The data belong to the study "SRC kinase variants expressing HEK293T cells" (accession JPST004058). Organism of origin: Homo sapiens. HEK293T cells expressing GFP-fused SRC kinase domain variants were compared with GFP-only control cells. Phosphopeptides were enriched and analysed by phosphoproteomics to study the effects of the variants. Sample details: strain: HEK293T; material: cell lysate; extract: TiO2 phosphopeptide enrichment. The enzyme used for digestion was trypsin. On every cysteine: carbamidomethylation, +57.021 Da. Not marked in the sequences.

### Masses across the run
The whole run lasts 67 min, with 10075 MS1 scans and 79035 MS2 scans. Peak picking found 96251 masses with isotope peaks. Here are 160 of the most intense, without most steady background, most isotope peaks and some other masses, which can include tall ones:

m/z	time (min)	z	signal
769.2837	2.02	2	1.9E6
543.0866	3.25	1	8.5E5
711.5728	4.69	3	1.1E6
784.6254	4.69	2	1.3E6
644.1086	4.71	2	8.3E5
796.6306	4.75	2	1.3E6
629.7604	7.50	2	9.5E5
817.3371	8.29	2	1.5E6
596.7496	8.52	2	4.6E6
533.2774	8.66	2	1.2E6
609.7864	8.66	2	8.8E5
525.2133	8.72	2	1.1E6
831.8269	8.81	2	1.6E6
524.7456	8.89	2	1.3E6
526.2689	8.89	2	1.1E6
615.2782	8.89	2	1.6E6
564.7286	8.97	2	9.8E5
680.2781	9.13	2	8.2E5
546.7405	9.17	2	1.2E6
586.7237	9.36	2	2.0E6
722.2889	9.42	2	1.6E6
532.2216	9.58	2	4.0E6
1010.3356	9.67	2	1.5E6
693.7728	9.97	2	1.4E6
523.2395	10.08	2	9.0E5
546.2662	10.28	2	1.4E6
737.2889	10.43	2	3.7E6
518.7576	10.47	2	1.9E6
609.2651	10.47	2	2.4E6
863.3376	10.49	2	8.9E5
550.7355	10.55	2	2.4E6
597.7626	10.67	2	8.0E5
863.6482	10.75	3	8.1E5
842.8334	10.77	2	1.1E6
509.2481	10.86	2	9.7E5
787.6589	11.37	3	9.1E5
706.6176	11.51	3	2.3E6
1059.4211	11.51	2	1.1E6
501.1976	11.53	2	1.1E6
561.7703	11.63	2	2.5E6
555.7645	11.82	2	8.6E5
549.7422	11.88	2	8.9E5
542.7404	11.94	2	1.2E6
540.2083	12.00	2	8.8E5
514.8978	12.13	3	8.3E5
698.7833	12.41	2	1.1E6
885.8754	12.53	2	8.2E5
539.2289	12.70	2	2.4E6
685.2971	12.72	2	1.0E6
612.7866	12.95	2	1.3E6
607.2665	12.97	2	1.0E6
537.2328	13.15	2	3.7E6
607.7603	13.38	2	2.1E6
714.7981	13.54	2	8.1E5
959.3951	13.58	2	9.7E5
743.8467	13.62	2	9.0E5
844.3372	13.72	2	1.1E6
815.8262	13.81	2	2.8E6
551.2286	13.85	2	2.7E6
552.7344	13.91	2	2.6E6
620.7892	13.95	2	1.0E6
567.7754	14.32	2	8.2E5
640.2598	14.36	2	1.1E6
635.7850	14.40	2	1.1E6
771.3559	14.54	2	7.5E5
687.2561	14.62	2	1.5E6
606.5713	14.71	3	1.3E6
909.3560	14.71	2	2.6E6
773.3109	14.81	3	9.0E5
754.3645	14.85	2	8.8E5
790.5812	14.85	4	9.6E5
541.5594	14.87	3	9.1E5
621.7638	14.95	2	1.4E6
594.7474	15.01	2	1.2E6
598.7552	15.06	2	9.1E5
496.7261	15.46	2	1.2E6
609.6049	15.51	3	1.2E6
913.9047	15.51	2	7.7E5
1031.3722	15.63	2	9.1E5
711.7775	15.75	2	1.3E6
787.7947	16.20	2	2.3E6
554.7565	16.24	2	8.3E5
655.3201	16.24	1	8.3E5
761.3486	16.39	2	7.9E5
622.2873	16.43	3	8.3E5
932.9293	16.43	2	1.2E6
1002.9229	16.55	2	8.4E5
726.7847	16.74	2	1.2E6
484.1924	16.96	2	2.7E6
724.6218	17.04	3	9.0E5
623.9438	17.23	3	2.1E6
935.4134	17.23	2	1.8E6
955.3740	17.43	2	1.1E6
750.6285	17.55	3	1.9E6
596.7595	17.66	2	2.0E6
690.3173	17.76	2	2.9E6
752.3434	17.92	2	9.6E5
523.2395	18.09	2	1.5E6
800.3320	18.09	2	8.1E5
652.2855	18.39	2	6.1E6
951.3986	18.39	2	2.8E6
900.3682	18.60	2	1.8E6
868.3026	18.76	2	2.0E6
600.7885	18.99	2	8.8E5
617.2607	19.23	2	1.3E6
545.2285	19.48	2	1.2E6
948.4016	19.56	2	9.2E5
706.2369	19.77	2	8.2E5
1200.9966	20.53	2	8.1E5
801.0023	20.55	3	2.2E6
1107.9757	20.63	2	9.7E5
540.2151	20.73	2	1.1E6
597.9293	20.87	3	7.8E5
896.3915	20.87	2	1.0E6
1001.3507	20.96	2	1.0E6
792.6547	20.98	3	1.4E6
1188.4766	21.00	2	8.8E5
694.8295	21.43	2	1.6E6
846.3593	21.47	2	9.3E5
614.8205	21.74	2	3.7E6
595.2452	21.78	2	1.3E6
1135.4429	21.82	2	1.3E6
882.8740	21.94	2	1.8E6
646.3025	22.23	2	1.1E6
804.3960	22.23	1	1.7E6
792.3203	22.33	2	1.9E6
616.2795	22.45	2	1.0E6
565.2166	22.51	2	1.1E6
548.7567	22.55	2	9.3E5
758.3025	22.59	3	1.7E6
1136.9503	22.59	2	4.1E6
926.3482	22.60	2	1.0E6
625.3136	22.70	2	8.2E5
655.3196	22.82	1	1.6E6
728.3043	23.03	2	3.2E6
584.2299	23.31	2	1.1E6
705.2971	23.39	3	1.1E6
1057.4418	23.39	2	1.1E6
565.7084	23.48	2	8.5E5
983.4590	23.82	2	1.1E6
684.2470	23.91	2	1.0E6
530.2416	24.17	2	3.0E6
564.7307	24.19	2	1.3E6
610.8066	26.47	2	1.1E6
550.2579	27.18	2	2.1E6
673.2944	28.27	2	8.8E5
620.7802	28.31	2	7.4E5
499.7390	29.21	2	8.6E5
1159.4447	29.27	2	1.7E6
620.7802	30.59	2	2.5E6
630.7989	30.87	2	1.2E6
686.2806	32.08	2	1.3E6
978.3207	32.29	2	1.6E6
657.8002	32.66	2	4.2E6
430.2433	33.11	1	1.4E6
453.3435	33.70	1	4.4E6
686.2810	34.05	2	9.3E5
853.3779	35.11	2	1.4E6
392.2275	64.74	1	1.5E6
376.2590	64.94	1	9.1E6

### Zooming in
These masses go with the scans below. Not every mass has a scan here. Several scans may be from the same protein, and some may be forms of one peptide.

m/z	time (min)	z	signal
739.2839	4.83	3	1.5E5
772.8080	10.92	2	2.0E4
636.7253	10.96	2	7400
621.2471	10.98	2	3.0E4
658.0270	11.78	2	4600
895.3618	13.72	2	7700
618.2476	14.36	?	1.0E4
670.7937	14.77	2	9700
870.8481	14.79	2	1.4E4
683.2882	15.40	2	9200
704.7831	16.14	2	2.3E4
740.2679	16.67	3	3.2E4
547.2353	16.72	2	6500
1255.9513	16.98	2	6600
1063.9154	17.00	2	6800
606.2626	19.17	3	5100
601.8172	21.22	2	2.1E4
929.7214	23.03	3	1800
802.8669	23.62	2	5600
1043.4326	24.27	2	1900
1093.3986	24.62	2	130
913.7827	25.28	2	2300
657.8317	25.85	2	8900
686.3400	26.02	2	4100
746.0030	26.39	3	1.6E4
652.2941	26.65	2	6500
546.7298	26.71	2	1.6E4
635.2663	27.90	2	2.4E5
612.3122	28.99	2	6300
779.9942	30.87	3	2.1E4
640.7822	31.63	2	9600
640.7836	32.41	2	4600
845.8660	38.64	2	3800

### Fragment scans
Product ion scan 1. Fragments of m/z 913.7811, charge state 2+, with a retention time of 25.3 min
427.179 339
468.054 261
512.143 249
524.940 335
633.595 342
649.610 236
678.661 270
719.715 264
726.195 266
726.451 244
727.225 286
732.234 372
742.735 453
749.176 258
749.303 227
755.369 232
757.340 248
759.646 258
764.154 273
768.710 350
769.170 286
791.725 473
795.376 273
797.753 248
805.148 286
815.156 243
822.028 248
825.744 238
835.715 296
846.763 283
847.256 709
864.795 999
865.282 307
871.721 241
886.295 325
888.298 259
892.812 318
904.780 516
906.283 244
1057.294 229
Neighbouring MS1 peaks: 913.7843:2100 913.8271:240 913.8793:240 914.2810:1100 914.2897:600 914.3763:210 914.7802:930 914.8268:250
Peaks accounted for: -
Sequence: unknown

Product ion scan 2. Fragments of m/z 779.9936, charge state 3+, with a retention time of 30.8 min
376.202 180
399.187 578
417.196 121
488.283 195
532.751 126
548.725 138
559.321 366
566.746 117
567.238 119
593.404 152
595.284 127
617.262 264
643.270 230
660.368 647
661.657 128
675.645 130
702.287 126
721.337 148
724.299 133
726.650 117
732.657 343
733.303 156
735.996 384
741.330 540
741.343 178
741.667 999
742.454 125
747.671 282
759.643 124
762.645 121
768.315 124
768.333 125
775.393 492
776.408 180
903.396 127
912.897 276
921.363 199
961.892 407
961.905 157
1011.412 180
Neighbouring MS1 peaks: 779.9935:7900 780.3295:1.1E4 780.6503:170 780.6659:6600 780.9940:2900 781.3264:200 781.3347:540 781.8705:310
Peaks accounted for: 488.283: y(4) | 559.321: y(5) | 660.368: y(6) | 775.393: y(7) | 417.196: b(4) | 921.363: b(8) | 617.262: b(11)++ | 399.187: b(4)-H2O | 733.303: b(13)-H3PO4++
Sequence: DTTVISHS[Phospho]PNTS[Phospho]YDTALEAR, less likely, 30%; else DTTVISHS[Phospho]PNTSY[Phospho]DTALEAR, less likely, 20%; else DTTVIS[Phospho]HSPNTS[Phospho]YDTALEAR, less likely, 10%; else DTTVIS[Phospho]HSPNTSY[Phospho]DTALEAR, less likely, 5%; else none of these, less likely, 35%
Too few site-determining ions to place the modification firmly.
From: Angiomotin (AMOT, Q4VCS5), if the peptide is right

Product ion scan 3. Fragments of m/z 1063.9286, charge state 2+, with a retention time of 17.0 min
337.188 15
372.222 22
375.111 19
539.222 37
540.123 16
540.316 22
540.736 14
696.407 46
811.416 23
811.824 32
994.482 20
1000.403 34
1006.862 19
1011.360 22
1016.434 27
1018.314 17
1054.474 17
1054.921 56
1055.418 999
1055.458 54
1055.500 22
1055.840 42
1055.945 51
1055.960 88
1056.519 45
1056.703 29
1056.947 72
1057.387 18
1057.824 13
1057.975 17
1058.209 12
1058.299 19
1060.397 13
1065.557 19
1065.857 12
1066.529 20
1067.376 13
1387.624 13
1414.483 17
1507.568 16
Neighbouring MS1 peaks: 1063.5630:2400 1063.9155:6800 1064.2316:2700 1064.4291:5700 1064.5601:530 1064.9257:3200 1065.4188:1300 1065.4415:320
Peaks accounted for: 372.222: y(3) | 540.316: y(5) | 696.407: y(7) | 811.416: y(8) | 539.222: b(5) | 1054.921: p-H2O++ | 1055.418: p-NH3++
Sequence: QGSEHTY[Phospho]ESCGDGVPAPQK, about even, 50%; else QGSEHTYES[Phospho]CGDGVPAPQK, less likely, 25%; else QGSEHT[Phospho]YESCGDGVPAPQK, less likely, 15%
Too few site-determining ions to place the modification firmly.
From: Ubiquitin carboxyl-terminal hydrolase 36 (USP36, Q9P275)

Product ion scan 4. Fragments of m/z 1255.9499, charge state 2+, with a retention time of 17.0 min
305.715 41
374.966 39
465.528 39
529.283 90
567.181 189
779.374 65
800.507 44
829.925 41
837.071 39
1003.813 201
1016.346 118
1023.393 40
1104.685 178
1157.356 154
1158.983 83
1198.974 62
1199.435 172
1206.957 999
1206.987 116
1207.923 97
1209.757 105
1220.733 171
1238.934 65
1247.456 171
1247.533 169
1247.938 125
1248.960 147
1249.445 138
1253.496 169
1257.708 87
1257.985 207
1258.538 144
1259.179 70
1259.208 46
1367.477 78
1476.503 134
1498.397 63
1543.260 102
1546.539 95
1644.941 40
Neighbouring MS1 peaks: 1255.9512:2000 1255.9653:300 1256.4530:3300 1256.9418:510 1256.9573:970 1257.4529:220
Peaks accounted for: 1367.477: y(11) | 567.181: b(5) | 1016.346: b(9) | 1206.957: p-H3PO4++ | 1247.456: p-NH3++
Sequence: NGS[Phospho]LDS[Phospho]PGKQDTEEDEEEDEK, about even, 55%; else none of these, about even, 45%
From: Nuclear migration protein nudC (NUDC, Q9Y266), if the peptide is right

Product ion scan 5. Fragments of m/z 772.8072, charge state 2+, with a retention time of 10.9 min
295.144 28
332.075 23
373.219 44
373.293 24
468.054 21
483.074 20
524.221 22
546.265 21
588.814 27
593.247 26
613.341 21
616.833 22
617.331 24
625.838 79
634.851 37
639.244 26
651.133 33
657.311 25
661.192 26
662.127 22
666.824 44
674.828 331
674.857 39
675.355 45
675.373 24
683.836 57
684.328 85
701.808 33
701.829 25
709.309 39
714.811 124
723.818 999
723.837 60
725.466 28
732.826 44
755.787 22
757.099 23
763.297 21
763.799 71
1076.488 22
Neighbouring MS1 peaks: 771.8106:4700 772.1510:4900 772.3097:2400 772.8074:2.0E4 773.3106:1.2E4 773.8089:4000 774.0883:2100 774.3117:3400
Peaks accounted for: 373.219: y(3) | 524.221: b(4) | 593.247: b(5)-H3PO4 | 723.818: p-H3PO4++ | 763.799: p-H2O++
Sequence: RS[Phospho]SLS[Phospho]SRGT[Phospho]PTR, less likely, 10%; else RSS[Phospho]LS[Phospho]SRGT[Phospho]PTR, less likely, 5%; else RS[Phospho]SLS[Phospho]S[Phospho]RGTPTR, less likely, 5%; else none of these, more likely than not, 80%
Too few site-determining ions to place the modification firmly.
From: Nuclear pore complex protein Nup133 (NUP133, Q8WUM0), if the peptide is right

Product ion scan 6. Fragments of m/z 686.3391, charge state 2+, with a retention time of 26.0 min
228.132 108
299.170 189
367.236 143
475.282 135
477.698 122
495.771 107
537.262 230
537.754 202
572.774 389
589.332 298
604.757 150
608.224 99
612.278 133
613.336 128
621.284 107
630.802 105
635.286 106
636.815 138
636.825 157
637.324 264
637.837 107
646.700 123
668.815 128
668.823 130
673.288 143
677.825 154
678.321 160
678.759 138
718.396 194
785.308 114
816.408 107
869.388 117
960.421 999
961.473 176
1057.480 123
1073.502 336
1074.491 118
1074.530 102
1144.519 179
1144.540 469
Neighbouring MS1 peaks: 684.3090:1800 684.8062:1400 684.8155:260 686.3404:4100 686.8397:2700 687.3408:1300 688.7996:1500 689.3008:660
Peaks accounted for: 475.282: y(4) | 589.332: y(5) | 960.421: y(7) | 1073.502: y(8) | 537.262: y(8)++ | 1144.540: y(9) | 572.774: y(9)++ | 228.132: b(2) | 299.170: b(3) | 621.284: y(10)-NH3++ | 677.825: p-NH3++ | 678.321: p-NH3++ isotope
Sequence: LNAIY[Phospho]QNNLTK, almost certain, 99%
From: Glutathione reductase, mitochondrial (GSR, P00390)

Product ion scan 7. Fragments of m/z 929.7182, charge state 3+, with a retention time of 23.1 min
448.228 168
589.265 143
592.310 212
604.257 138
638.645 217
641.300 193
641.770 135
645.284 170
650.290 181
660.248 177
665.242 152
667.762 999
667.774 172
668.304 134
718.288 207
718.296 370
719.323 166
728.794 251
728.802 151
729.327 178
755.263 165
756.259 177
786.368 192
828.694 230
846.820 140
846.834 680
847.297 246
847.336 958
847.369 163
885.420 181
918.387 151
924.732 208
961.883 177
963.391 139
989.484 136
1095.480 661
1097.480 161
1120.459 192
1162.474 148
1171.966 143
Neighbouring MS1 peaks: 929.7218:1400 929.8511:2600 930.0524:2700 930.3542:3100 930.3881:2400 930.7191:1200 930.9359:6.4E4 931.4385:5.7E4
Peaks accounted for: 667.762: y(11)++ | 718.288: y(12)++ | 846.834: y(14)++ | 650.290: b(7) | 1095.480: b(11) | 719.323: b(8)-H2O | 847.336: y(14)++ isotope
Sequence: SSSSVTTSETQPCTPSSSDY[Phospho]SDLQR, less likely, 25%; else SSSSVTTSETQPCTPSSSDYS[Phospho]DLQR, less likely, 15%; else SSSSVTTSETQPCTPSSS[Phospho]DYSDLQR, less likely, 10%; else none of these, about even, 50%
Too few site-determining ions to place the modification firmly.
From: Vasodilator-stimulated phosphoprotein (VASP, P50552), if the peptide is right

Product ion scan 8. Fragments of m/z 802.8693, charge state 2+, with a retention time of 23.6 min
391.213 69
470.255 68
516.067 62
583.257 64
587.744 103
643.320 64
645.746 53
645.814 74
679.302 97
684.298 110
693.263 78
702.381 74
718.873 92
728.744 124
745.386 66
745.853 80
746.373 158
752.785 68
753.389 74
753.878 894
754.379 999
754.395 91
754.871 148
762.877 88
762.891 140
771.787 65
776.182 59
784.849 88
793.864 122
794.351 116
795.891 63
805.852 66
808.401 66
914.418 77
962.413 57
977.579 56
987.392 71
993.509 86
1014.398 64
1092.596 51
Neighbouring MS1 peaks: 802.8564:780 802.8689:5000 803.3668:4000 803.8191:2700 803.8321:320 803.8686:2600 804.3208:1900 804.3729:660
Peaks accounted for: 643.320: y(5) | 391.213: b(3) | 962.413: b(8) | 753.878: p-H3PO4++ | 793.864: p-H2O++ | 794.351: p-NH3++ | 754.379: p-H3PO4++ isotope
Sequence: RFSGTAVY[Phospho]ENPQR, less likely, 30%; else RFSGT[Phospho]AVYENPQR, less likely, 15%; else RFS[Phospho]GTAVYENPQR, less likely, 15%; else none of these, about even, 40%
Too few site-determining ions to place the modification firmly.
From: Zinc finger protein 518A (ZNF518A, Q6AHZ1), if the peptide is right

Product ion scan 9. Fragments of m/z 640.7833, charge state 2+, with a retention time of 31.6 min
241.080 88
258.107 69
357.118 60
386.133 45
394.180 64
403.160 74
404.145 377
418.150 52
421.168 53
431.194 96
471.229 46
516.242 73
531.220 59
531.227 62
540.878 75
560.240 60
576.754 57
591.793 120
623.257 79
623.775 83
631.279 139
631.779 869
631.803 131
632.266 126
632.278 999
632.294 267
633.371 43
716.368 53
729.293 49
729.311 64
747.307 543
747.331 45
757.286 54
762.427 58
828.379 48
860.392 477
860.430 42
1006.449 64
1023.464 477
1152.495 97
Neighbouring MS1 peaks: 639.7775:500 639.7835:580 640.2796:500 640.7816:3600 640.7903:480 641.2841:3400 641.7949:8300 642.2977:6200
Peaks accounted for: 418.150: y(2) | 531.227: y(3) | 632.278: y(4) | 747.307: y(5) | 860.392: y(6) | 1023.464: y(7) | 1152.495: y(8) | 576.754: y(8)++ | 258.107: b(2) | 421.168: b(3) | 729.293: y(5)-H2O | 241.080: b(2)-NH3 | 403.160: b(3)-H2O | 404.145: b(3)-NH3 | 516.242: b(4)-H2O | 631.279: b(5)-H2O | 591.793: p-H3PO4++ | 631.779: p-H2O++ | 632.266: p-NH3++ | 357.118: internal-LY[Phospho]
Sequence: QEYLDTLY[Phospho]R, almost certain, 99%
From: Eukaryotic translation initiation factor 3 subunit E (EIF3E, P60228)

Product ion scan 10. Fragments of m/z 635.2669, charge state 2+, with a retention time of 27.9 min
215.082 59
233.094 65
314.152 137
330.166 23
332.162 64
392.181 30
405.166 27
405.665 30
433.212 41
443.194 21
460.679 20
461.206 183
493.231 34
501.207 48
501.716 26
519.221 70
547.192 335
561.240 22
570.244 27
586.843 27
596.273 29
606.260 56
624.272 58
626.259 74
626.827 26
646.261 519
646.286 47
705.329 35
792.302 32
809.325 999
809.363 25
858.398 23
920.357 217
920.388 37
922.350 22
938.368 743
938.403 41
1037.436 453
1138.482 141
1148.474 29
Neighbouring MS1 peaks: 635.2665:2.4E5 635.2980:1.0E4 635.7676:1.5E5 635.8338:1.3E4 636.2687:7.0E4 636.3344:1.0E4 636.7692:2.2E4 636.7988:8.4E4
Peaks accounted for: 547.192: y(3) | 646.261: y(4) | 809.325: y(5) | 405.166: y(5)++ | 938.368: y(6) | 1037.436: y(7) | 519.221: y(7)++ | 1138.482: y(8) | 233.094: b(2) | 332.162: b(3) | 461.206: b(4) | 624.272: b(5) | 792.302: y(5)-NH3 | 920.357: y(6)-H2O | 460.679: y(6)-H2O++ | 215.082: b(2)-H2O | 314.152: b(3)-H2O | 443.194: b(4)-H2O | 606.260: b(5)-H2O | 705.329: b(6)-H2O | 433.212: a(4) | 596.273: a(5) | 626.259: p-H2O++ | 330.166: internal-TVE | 392.181: internal-VEY | 493.231: internal-TVEY
Sequence: MTVEYVY[Phospho]ER, almost certain, 99%
From: NF-kappa-B-repressing factor (NKRF, O15226)

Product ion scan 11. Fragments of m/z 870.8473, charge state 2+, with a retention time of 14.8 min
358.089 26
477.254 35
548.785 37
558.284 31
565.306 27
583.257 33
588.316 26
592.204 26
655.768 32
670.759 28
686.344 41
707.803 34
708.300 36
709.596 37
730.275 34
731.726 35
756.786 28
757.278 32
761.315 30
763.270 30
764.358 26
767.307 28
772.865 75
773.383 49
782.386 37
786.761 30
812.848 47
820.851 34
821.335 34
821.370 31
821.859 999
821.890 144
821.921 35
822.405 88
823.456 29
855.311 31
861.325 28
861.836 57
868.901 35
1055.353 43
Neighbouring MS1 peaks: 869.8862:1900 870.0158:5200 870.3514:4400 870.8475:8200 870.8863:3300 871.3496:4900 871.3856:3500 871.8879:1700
Peaks accounted for: 730.275: y(6) | 1055.353: y(9) | 655.768: y(11)++ | 756.786: y(13)++ | 686.344: b(6) | 773.383: b(7) | 707.803: y(13)-H3PO4++ | 821.859: p-H3PO4++ | 861.836: p-H2O++ | 708.300: y(13)-H3PO4++ isotope
Sequence: LDSDRVSS[Phospho]ASS[Phospho]TAER, less likely, 30%; else LDSDRVSS[Phospho]AS[Phospho]STAER, less likely, 25%; else LDSDRVSS[Phospho]ASST[Phospho]AER, less likely, 15%; else LDSDRVSSAS[Phospho]S[Phospho]TAER, less likely, 5%; else none of these, less likely, 25%
Too few site-determining ions to place the modification firmly.
From: Afadin (AFDN, P55196), if the peptide is right

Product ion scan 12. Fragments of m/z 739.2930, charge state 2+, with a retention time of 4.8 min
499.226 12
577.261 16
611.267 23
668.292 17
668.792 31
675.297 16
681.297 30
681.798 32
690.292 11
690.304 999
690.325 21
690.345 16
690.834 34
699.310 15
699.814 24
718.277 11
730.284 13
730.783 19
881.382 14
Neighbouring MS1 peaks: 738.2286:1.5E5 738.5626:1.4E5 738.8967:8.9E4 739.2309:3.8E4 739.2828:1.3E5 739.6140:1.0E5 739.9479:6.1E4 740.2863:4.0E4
Peaks accounted for: 881.382: y(7) | 611.267: y(10)-H3PO4++ | 499.226: b(5)-H3PO4 | 690.304: p-H3PO4++ | 730.284: p-H2O++ | 730.783: p-NH3++
Sequence: TGS[Phospho]RDCSTQTER, about even, 50%; else none of these, about even, 50%
From: Angiomotin (AMOT, Q4VCS5), if the peptide is right

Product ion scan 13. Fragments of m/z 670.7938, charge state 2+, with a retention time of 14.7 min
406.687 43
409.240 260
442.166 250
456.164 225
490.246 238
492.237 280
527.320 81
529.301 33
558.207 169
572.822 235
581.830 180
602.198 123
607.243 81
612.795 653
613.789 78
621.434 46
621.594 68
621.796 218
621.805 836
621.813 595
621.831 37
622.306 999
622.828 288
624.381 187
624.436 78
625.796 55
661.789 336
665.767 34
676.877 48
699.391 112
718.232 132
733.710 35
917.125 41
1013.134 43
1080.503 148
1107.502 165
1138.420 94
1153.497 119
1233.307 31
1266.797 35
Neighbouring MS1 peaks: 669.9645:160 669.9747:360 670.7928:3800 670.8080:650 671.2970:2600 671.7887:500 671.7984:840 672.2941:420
Peaks accounted for: -
Sequence: no reliable match

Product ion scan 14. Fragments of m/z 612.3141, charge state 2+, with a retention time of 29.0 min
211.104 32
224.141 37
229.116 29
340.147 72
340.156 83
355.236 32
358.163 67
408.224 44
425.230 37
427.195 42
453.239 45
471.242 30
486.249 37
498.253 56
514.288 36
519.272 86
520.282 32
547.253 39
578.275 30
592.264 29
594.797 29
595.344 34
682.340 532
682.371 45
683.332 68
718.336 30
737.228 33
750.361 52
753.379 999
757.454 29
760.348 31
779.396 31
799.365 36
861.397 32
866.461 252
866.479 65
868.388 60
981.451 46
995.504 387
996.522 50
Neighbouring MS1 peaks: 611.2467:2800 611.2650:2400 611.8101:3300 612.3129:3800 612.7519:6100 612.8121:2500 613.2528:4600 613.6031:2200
Peaks accounted for: 519.272: y(5) | 682.340: y(6) | 753.379: y(7) | 866.461: y(8) | 995.504: y(9) | 498.253: y(9)++ | 229.116: b(2) | 358.163: b(3) | 471.242: b(4) | 211.104: b(2)-H2O | 340.147: b(3)-H2O | 453.239: b(4)-H2O
Sequence: EVEIAYSDVAK, almost certain, 99%
From: Chloride intracellular channel protein 4 (CLIC4, Q9Y696)

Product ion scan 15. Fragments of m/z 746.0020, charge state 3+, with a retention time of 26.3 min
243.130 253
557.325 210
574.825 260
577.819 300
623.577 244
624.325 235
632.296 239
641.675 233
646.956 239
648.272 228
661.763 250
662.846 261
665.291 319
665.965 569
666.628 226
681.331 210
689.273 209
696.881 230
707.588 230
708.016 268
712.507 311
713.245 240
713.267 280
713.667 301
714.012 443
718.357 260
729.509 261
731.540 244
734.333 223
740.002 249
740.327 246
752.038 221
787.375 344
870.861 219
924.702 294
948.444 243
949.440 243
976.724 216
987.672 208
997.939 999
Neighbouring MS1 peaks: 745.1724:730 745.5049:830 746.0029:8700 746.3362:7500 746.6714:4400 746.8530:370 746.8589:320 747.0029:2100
Peaks accounted for: 681.331: y(12)++ | 787.375: y(14)++ | 870.861: y(15)++ | 665.291: y(18)+++ | 243.130: b(2) | 948.444: y(18)-H3PO4++ | 740.002: p-H2O+++ | 740.327: p-NH3+++
Sequence: LEGPVS[Phospho]PDVEPGKEETEESK, about even, 50%; else LEGPVSPDVEPGKEETEES[Phospho]K, less likely, 5%; else none of these, about even, 45%
Too few site-determining ions to place the modification firmly.
From: Histone-lysine N-methyltransferase 2D (KMT2D, O14686), if the peptide is right

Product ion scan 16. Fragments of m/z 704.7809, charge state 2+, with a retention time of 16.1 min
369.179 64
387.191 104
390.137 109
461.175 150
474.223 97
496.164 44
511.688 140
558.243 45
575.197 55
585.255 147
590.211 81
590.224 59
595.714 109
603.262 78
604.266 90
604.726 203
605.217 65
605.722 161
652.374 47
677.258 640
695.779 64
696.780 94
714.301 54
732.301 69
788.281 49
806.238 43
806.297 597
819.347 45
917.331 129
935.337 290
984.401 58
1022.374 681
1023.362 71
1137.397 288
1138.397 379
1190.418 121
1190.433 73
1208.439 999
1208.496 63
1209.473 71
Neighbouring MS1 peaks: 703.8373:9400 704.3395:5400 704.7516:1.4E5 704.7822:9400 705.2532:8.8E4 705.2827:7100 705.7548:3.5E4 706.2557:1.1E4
Peaks accounted for: 390.137: y(2) | 461.175: y(3) | 590.224: y(4) | 677.258: y(5) | 806.297: y(6) | 935.337: y(7) | 1022.374: y(8) | 511.688: y(8)++ | 1137.397: y(9) | 1208.439: y(10) | 604.726: y(10)++ | 387.191: b(4) | 474.223: b(5) | 603.262: b(6) | 732.301: b(7) | 819.347: b(8) | 788.281: y(6)-H2O | 917.331: y(7)-H2O | 1190.418: y(10)-H2O | 595.714: y(10)-H2O++ | 369.179: b(4)-H2O | 585.255: b(6)-H2O | 714.301: b(7)-H2O | 695.779: p-H2O++ | 1138.397: y(9) isotope
Sequence: SIADSEESEAY[Phospho]K, almost certain, 99%
From: Replication termination factor 2 (RTF2, Q9BY42)

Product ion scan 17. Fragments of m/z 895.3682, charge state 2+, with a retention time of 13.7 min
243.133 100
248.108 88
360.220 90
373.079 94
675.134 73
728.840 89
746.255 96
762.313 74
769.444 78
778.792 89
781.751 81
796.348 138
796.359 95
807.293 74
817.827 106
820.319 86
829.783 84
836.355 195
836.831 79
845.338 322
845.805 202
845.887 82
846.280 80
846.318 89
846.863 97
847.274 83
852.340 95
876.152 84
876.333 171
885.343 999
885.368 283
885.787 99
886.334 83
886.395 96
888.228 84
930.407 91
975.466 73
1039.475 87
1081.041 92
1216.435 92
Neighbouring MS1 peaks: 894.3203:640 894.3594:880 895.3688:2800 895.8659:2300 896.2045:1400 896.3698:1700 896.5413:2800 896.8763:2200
Peaks accounted for: 360.220: y(3) | 1039.475: y(8)-H2O | 817.827: y(13)-H2O++
Sequence: HAS[Phospho]DQNYNYEQVNK, less likely, 20%; else HASDQNY[Phospho]NYEQVNK, less likely, 20%; else HASDQNYNY[Phospho]EQVNK, less likely, 20%; else none of these, about even, 40%
Too few site-determining ions to place the modification firmly.
From: Zinc finger protein 507 (ZNF507, Q8TCN5), if the peptide is right

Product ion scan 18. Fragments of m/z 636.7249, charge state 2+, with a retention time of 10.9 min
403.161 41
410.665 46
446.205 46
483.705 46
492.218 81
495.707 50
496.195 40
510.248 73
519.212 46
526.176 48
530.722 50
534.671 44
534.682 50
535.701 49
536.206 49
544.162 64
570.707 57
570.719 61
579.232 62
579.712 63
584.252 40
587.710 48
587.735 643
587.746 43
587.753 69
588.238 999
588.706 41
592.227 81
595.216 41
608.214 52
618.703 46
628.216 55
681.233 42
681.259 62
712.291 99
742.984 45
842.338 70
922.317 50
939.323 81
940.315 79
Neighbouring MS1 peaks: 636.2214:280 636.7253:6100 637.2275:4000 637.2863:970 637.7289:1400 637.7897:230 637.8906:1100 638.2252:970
Peaks accounted for: 544.162: y(4) | 681.233: y(5) | 939.323: y(7) | 534.682: y(8)++ | 608.214: y(9)++ | 592.227: b(5) | 712.291: y(6)-H3PO4 | 526.176: y(8)-NH3++ | 587.735: p-H3PO4++ | 628.216: p-NH3++
Sequence: GFEEEHKDS[Phospho]D, almost certain, 99%
From: Splicing factor 3B subunit 2 (SF3B2, Q13435)

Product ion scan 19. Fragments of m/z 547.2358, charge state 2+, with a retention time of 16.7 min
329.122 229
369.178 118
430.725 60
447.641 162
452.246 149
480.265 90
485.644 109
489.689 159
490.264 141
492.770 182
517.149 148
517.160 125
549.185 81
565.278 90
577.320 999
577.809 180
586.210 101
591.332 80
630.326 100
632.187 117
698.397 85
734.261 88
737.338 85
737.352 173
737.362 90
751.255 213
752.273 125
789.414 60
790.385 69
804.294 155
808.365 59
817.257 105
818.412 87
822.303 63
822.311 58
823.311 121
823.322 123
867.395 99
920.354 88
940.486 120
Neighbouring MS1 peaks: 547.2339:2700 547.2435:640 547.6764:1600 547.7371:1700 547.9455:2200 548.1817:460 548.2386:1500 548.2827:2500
Peaks accounted for: 480.265: y(4) | 577.320: y(5) | 737.352: y(6) | 369.178: y(6)++ | 517.149: b(3) | 751.255: b(5) | 822.303: b(6) | 804.294: b(6)-H2O | 329.122: a(2)
Sequence: Y[Phospho]ICPHAPR, almost certain, 99%
From: Acyl-protein thioesterase 2 (LYPLA2, O95372)

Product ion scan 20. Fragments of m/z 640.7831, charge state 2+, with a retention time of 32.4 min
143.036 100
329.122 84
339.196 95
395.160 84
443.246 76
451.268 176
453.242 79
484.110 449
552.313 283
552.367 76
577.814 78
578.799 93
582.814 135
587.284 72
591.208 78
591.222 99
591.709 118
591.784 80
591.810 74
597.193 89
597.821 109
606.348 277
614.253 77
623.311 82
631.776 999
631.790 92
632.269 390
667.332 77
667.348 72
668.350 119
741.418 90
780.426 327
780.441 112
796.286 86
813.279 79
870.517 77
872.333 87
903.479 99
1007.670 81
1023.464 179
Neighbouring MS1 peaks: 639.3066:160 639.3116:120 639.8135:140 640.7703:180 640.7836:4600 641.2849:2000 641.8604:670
Peaks accounted for: 451.268: y(3) | 552.313: y(4) | 667.348: y(5) | 780.426: y(6) | 1023.464: y(7) | 484.110: b(3)-NH3 | 597.193: b(4)-NH3 | 813.279: b(6)-NH3 | 591.784: p-H3PO4++ | 631.776: p-H2O++ | 632.269: p-NH3++
Sequence: QEY[Phospho]LDTLYR, almost certain, 99%
From: Eukaryotic translation initiation factor 3 subunit E (EIF3E, P60228)

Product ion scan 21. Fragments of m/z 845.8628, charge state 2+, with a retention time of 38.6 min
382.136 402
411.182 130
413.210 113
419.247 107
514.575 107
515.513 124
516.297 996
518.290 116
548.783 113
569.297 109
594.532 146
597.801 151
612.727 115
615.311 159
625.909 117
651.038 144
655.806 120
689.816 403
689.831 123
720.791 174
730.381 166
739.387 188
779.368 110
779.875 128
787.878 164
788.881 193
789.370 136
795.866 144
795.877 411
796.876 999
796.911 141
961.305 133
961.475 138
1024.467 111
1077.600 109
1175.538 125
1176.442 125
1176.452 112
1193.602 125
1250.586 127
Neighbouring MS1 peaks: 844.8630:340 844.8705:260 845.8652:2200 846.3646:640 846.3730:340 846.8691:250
Peaks accounted for: 419.247: y(3) | 516.297: y(4) | 1024.467: y(8) | 382.136: b(3) | 689.816: y(12)-H3PO4++ | 569.297: b(6)-H3PO4 | 796.876: p-H3PO4++
Sequence: TIS[Phospho]PSTS[Phospho]NNIPLMR, more likely than not, 80%; else TISPS[Phospho]TS[Phospho]NNIPLMR, less likely, 5%; else none of these, less likely, 15%
Too few site-determining ions to place the modification firmly.
From: Serine/threonine-protein kinase D1 (PRKD1, Q15139) (or a close relative)

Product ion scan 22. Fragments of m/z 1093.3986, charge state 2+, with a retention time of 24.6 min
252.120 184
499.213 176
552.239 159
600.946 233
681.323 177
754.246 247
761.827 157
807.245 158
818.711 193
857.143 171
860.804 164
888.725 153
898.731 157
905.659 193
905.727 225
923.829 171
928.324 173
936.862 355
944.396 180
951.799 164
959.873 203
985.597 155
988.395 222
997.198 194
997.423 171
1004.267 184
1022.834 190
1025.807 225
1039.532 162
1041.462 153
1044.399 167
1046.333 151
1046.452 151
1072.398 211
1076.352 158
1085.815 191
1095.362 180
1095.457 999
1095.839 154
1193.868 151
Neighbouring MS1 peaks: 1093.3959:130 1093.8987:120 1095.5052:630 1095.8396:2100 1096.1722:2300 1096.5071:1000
Peaks accounted for: 552.239: y(4) | 997.423: y(9) | 499.213: y(9)++ | 928.324: y(16)++ | 1044.399: p-H3PO4++
Sequence: ENSVCS[Phospho]DTSESSAAEFDDR, less likely, 20%; else ENSVCSDTS[Phospho]ESSAAEFDDR, less likely, 15%; else ENS[Phospho]VCSDTSESSAAEFDDR, less likely, 10%; else ENSVCSDT[Phospho]SESSAAEFDDR, less likely, 10%; else none of these, about even, 45%
Too few site-determining ions to place the modification firmly.
From: Unconventional prefoldin RPB5 interactor 1 (URI1, O94763), if the peptide is right

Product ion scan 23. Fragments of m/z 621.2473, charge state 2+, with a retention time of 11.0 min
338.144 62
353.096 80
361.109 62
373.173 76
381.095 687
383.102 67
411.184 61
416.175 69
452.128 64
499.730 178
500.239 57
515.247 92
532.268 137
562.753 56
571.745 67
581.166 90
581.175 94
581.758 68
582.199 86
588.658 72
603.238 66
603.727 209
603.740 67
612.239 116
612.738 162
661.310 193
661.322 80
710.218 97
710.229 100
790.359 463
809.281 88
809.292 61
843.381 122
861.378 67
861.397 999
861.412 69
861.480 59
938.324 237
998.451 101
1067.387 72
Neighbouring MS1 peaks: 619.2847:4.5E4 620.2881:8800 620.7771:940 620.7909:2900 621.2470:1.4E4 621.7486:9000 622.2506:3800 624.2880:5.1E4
Peaks accounted for: 532.268: y(4) | 661.310: y(5) | 790.359: y(6) | 861.397: y(7) | 998.451: y(8) | 499.730: y(8)++ | 381.095: b(2) | 452.128: b(3) | 581.175: b(4) | 710.218: b(5) | 809.292: b(6) | 938.324: b(7) | 1067.387: b(8) | 416.175: y(3)-NH3 | 515.247: y(4)-NH3 | 843.381: y(7)-H2O | 353.096: a(2) | 612.239: p-H2O++ | 612.738: p-NH3++ | 338.144: internal-HAE
Sequence: Y[Phospho]HAEEVEER, almost certain, 99%
From: Zinc finger CCHC domain-containing protein 8 (ZCCHC8, Q6NZY4)

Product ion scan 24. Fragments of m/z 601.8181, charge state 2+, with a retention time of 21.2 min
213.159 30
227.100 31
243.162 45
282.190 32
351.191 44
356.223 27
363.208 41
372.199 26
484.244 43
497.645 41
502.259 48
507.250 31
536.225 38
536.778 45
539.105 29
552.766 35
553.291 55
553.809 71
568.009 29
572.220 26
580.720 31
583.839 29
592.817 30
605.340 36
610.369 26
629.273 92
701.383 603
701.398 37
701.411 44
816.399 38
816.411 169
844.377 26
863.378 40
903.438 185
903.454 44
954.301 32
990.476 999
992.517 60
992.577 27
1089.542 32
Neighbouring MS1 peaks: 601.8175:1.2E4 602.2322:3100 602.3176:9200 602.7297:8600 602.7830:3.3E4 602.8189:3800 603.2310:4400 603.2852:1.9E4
Peaks accounted for: 701.383: y(6) | 351.191: y(6)++ | 816.411: y(7) | 903.438: y(8) | 990.476: y(9) | 1089.542: y(10) | 213.159: b(2) | 484.244: b(5)-H2O | 592.817: p-H2O++
Sequence: LVSSDPEINTK, almost certain, 99%
From: Nuclear migration protein nudC (NUDC, Q9Y266)

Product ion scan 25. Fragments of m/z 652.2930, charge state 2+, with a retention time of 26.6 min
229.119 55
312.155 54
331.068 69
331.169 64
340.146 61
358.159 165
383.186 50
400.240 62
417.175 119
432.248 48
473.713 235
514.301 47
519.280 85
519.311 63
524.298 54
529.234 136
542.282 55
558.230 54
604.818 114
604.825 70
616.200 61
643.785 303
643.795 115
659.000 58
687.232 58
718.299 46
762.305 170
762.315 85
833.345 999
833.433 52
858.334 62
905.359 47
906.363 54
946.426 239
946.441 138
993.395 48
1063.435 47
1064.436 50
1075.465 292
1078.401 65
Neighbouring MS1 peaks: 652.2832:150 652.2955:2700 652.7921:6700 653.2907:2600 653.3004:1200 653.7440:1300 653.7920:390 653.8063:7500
Against scan 14, the neutral mass is about 79.96 Da heavier. Shared peaks include scan 14's b(2), b(3) and y(5). Moved by the same mass: scan 14's y(6) to 762.305, y(7) to 833.345, y(8) to 946.426, y(9) to 1075.465.
Peaks accounted for: 432.248: y(4) | 519.280: y(5) | 762.305: y(6) | 833.345: y(7) | 417.175: y(7)++ | 946.426: y(8) | 473.713: y(8)++ | 1075.465: y(9) | 229.119: b(2) | 358.159: b(3) | 542.282: b(5) | 529.234: y(9)-H2O++ | 340.146: b(3)-H2O | 643.785: p-NH3++ | 331.068: internal-Y[Phospho]S
Sequence: EVEIAY[Phospho]SDVAK, almost certain, 99%
From: Chloride intracellular channel protein 4 (CLIC4, Q9Y696)

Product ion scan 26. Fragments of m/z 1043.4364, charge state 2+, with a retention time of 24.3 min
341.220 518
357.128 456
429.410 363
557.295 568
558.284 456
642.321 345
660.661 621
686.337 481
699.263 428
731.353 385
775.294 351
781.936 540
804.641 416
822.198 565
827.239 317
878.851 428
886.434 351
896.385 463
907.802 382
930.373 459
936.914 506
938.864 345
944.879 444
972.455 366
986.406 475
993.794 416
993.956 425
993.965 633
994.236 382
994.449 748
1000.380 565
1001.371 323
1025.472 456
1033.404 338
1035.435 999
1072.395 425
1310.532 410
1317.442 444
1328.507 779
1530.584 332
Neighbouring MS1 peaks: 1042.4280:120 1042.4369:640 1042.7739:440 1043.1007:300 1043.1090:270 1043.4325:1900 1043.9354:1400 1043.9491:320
Peaks accounted for: 341.220: y(3) | 557.295: y(5) | 686.337: y(6) | 1000.380: y(8) | 1328.507: y(11) | 878.851: y(15)++ | 558.284: b(5) | 936.914: b(17)-H3PO4++ | 994.449: p-H3PO4++
Sequence: LSEVEEAQEAS[Phospho]M[Oxidation]ETDPKP, highly likely, 85%; else none of these, less likely, 15%
From: THO complex subunit 7 (THOC7, Q6I9Y2)

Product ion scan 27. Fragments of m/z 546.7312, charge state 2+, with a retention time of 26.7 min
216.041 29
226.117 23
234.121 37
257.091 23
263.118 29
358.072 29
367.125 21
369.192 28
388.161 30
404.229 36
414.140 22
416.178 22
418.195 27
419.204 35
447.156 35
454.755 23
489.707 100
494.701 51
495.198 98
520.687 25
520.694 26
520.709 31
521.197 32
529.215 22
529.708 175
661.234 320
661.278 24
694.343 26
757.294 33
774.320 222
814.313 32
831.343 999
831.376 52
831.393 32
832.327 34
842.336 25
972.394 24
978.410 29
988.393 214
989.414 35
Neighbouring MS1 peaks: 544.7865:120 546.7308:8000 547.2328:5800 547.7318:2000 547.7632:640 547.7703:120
Peaks accounted for: 661.234: y(4) | 774.320: y(5) | 831.343: y(6) | 416.178: y(6)++ | 978.410: y(7) | 489.707: y(7)++ | 757.294: y(5)-NH3 | 814.313: y(6)-NH3 | 234.121: a(2) | 414.140: internal-GLY[Phospho] | 216.041: imm Y(ph)
Sequence: NFGLY[Phospho]NER, almost certain, 99%
From: Aspartate aminotransferase, cytoplasmic (GOT1, P17174)

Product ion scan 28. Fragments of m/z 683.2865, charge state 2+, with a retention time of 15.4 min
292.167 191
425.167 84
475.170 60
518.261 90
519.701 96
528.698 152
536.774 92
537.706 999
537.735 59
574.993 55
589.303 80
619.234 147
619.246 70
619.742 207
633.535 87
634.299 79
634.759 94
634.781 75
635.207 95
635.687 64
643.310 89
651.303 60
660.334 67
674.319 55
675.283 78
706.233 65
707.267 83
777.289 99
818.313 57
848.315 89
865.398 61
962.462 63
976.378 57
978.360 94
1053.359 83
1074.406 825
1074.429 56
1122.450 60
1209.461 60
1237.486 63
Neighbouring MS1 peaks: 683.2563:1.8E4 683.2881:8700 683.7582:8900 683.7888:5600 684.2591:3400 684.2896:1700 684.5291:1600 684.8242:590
Peaks accounted for: 475.170: y(3) | 635.207: y(4) | 706.233: y(5) | 777.289: y(6) | 848.315: y(7) | 1074.406: y(9) | 537.706: y(9)++ | 1237.486: y(10) | 619.234: y(10)++ | 292.167: b(2) | 518.261: b(4) | 589.303: b(5) | 660.334: b(6) | 528.698: y(9)-H2O++ | 643.310: b(6)-NH3 | 634.299: p-H3PO4++
Sequence: KYPEAAACY[Phospho]GR, almost certain, 99%
From: E3 ubiquitin-protein ligase CHIP (STUB1, Q9UNE7)

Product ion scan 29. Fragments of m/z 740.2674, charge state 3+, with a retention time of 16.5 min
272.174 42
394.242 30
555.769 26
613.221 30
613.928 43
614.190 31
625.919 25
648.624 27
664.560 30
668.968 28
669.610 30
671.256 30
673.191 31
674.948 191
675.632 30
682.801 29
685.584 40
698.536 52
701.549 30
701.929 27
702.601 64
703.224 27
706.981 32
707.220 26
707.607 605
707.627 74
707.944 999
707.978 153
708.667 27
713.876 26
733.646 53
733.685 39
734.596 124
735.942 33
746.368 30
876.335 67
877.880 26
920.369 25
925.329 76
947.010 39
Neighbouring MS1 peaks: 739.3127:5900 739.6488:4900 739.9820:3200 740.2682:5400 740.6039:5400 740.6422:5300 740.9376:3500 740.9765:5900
Peaks accounted for: 272.174: y(2) | 925.329: b(14)-H3PO4++ | 707.607: p-H3PO4+++ | 734.596: p-NH3+++ | 707.944: p-H3PO4+++ isotope
Sequence: NSS[Phospho]PEDRY[Phospho]EEQERS[Phospho]PR, less likely, 25%; else NS[Phospho]S[Phospho]PEDRYEEQERS[Phospho]PR, less likely, 20%; else NS[Phospho]SPEDRY[Phospho]EEQERS[Phospho]PR, less likely, 10%; else none of these, about even, 45%
Too few site-determining ions to place the modification firmly.
From: Pre-mRNA-splicing factor CWC22 homolog (CWC22, Q9HCG8), if the peptide is right

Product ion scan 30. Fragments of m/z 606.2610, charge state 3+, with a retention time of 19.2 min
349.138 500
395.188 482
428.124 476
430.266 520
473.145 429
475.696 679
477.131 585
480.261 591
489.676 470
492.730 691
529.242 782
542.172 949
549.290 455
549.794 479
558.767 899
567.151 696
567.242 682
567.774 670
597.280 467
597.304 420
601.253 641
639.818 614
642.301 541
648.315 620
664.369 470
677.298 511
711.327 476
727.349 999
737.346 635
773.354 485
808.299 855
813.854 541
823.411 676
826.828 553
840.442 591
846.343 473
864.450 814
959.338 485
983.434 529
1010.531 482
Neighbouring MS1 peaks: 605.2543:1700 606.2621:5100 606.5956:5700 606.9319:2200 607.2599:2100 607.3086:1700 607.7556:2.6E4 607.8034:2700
Peaks accounted for: 727.349: y(6) | 840.442: y(7) | 549.290: y(10)++ | 823.411: y(7)-NH3 | 648.315: y(12)-NH3++ | 959.338: b(8)-H2O | 826.828: b(14)-H2O++ | 549.794: y(10)++ isotope
Sequence: TY[Phospho]CQSGSLLNHNTNK, about even, 40%; else T[Phospho]YCQSGSLLNHNTNK, less likely, 10%; else TYCQS[Phospho]GSLLNHNTNK, less likely, 5%; else none of these, about even, 45%
Too few site-determining ions to place the modification firmly.
From: Zinc finger protein 646 (ZNF646, O15015), if the peptide is right

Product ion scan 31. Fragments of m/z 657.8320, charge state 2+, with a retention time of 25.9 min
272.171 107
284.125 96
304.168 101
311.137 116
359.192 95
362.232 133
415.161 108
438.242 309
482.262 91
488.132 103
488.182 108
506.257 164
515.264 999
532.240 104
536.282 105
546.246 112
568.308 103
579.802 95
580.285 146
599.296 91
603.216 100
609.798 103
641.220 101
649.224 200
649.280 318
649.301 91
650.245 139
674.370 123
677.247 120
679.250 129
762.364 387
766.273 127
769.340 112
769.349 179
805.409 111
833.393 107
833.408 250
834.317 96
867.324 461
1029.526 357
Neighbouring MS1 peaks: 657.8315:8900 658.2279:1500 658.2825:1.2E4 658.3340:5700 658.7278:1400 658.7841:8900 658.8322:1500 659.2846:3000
Peaks accounted for: 649.280: y(5) | 762.364: y(6) | 1029.526: y(9) | 515.264: y(9)++ | 482.262: b(5) | 506.257: y(9)-H2O++ | 599.296: y(11)-H2O++ | 284.125: internal-GEP
Sequence: VGEPVALSEEER, highly likely, 90%
From: Splicing factor 3B subunit 2 (SF3B2, Q13435)

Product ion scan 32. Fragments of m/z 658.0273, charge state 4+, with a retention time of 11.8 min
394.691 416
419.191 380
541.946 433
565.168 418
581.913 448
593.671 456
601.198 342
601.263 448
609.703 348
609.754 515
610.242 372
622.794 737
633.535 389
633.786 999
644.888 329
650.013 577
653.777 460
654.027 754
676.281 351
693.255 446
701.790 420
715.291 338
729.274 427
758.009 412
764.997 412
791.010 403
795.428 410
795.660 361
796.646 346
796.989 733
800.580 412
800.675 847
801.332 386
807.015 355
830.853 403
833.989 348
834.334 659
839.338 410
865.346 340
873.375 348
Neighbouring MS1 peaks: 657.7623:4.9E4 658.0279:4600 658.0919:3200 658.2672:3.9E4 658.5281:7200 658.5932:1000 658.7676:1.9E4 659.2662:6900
Peaks accounted for: -
Sequence: no peptide assigned

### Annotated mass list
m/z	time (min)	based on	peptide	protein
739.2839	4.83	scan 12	TGS[Phospho]RDCSTQTER (uncertain)	AMOT, if the peptide is right
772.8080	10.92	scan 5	RS[Phospho]SLS[Phospho]SRGT[Phospho]PTR (only a guess)	NUP133, if the peptide is right
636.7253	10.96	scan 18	GFEEEHKDS[Phospho]D	SF3B2
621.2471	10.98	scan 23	Y[Phospho]HAEEVEER	ZCCHC8
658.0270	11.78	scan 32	unassigned	-
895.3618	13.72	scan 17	HAS[Phospho]DQNYNYEQVNK (only a guess)	ZNF507, if the peptide is right
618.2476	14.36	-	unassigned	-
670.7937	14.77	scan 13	unassigned	-
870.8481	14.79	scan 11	LDSDRVSS[Phospho]ASS[Phospho]TAER (only a guess)	AFDN, if the peptide is right
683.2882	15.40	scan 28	KYPEAAACY[Phospho]GR	STUB1
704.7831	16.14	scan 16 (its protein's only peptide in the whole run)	SIADSEESEAY[Phospho]K	RTF2 (rests on one peptide)
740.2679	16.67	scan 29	NSS[Phospho]PEDRY[Phospho]EEQERS[Phospho]PR (only a guess)	CWC22, if the peptide is right
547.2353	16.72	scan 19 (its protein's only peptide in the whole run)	Y[Phospho]ICPHAPR	LYPLA2 (rests on one peptide)
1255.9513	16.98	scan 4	NGS[Phospho]LDS[Phospho]PGKQDTEEDEEEDEK (uncertain)	NUDC, if the peptide is right
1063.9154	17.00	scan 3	QGSEHTY[Phospho]ESCGDGVPAPQK (site uncertain)	USP36
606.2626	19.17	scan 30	TY[Phospho]CQSGSLLNHNTNK (only a guess)	ZNF646, if the peptide is right
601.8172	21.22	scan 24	LVSSDPEINTK	NUDC
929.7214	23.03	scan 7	SSSSVTTSETQPCTPSSSDY[Phospho]SDLQR (only a guess)	VASP, if the peptide is right
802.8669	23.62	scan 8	RFSGTAVY[Phospho]ENPQR (only a guess)	ZNF518A, if the peptide is right
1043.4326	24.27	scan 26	LSEVEEAQEAS[Phospho]M[Oxidation]ETDPKP	THOC7
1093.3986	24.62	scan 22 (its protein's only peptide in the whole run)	ENSVCS[Phospho]DTSESSAAEFDDR (only a guess)	URI1, if the peptide is right (rests on one peptide)
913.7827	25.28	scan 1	unassigned	-
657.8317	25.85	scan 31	VGEPVALSEEER	SF3B2
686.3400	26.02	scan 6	LNAIY[Phospho]QNNLTK	GSR
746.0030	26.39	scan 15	LEGPVS[Phospho]PDVEPGKEETEESK (uncertain)	KMT2D, if the peptide is right
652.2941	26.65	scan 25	EVEIAY[Phospho]SDVAK	CLIC4
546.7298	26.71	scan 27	NFGLY[Phospho]NER	GOT1
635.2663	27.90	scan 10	MTVEYVY[Phospho]ER	NKRF
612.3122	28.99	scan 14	EVEIAYSDVAK	CLIC4
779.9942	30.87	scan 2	DTTVISHS[Phospho]PNTS[Phospho]YDTALEAR (only a guess)	AMOT, if the peptide is right
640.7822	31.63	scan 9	QEYLDTLY[Phospho]R	EIF3E
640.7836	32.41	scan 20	QEY[Phospho]LDTLYR	EIF3E
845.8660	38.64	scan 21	TIS[Phospho]PSTS[Phospho]NNIPLMR (site uncertain)	PRKD1 (or a close relative)

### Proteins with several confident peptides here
- Scans 18 and 31: 2 peptides of Splicing factor 3B subunit 2 (SF3B2, Q13435). These scans cover residues 135-146 and 423-432 of its 895 residues.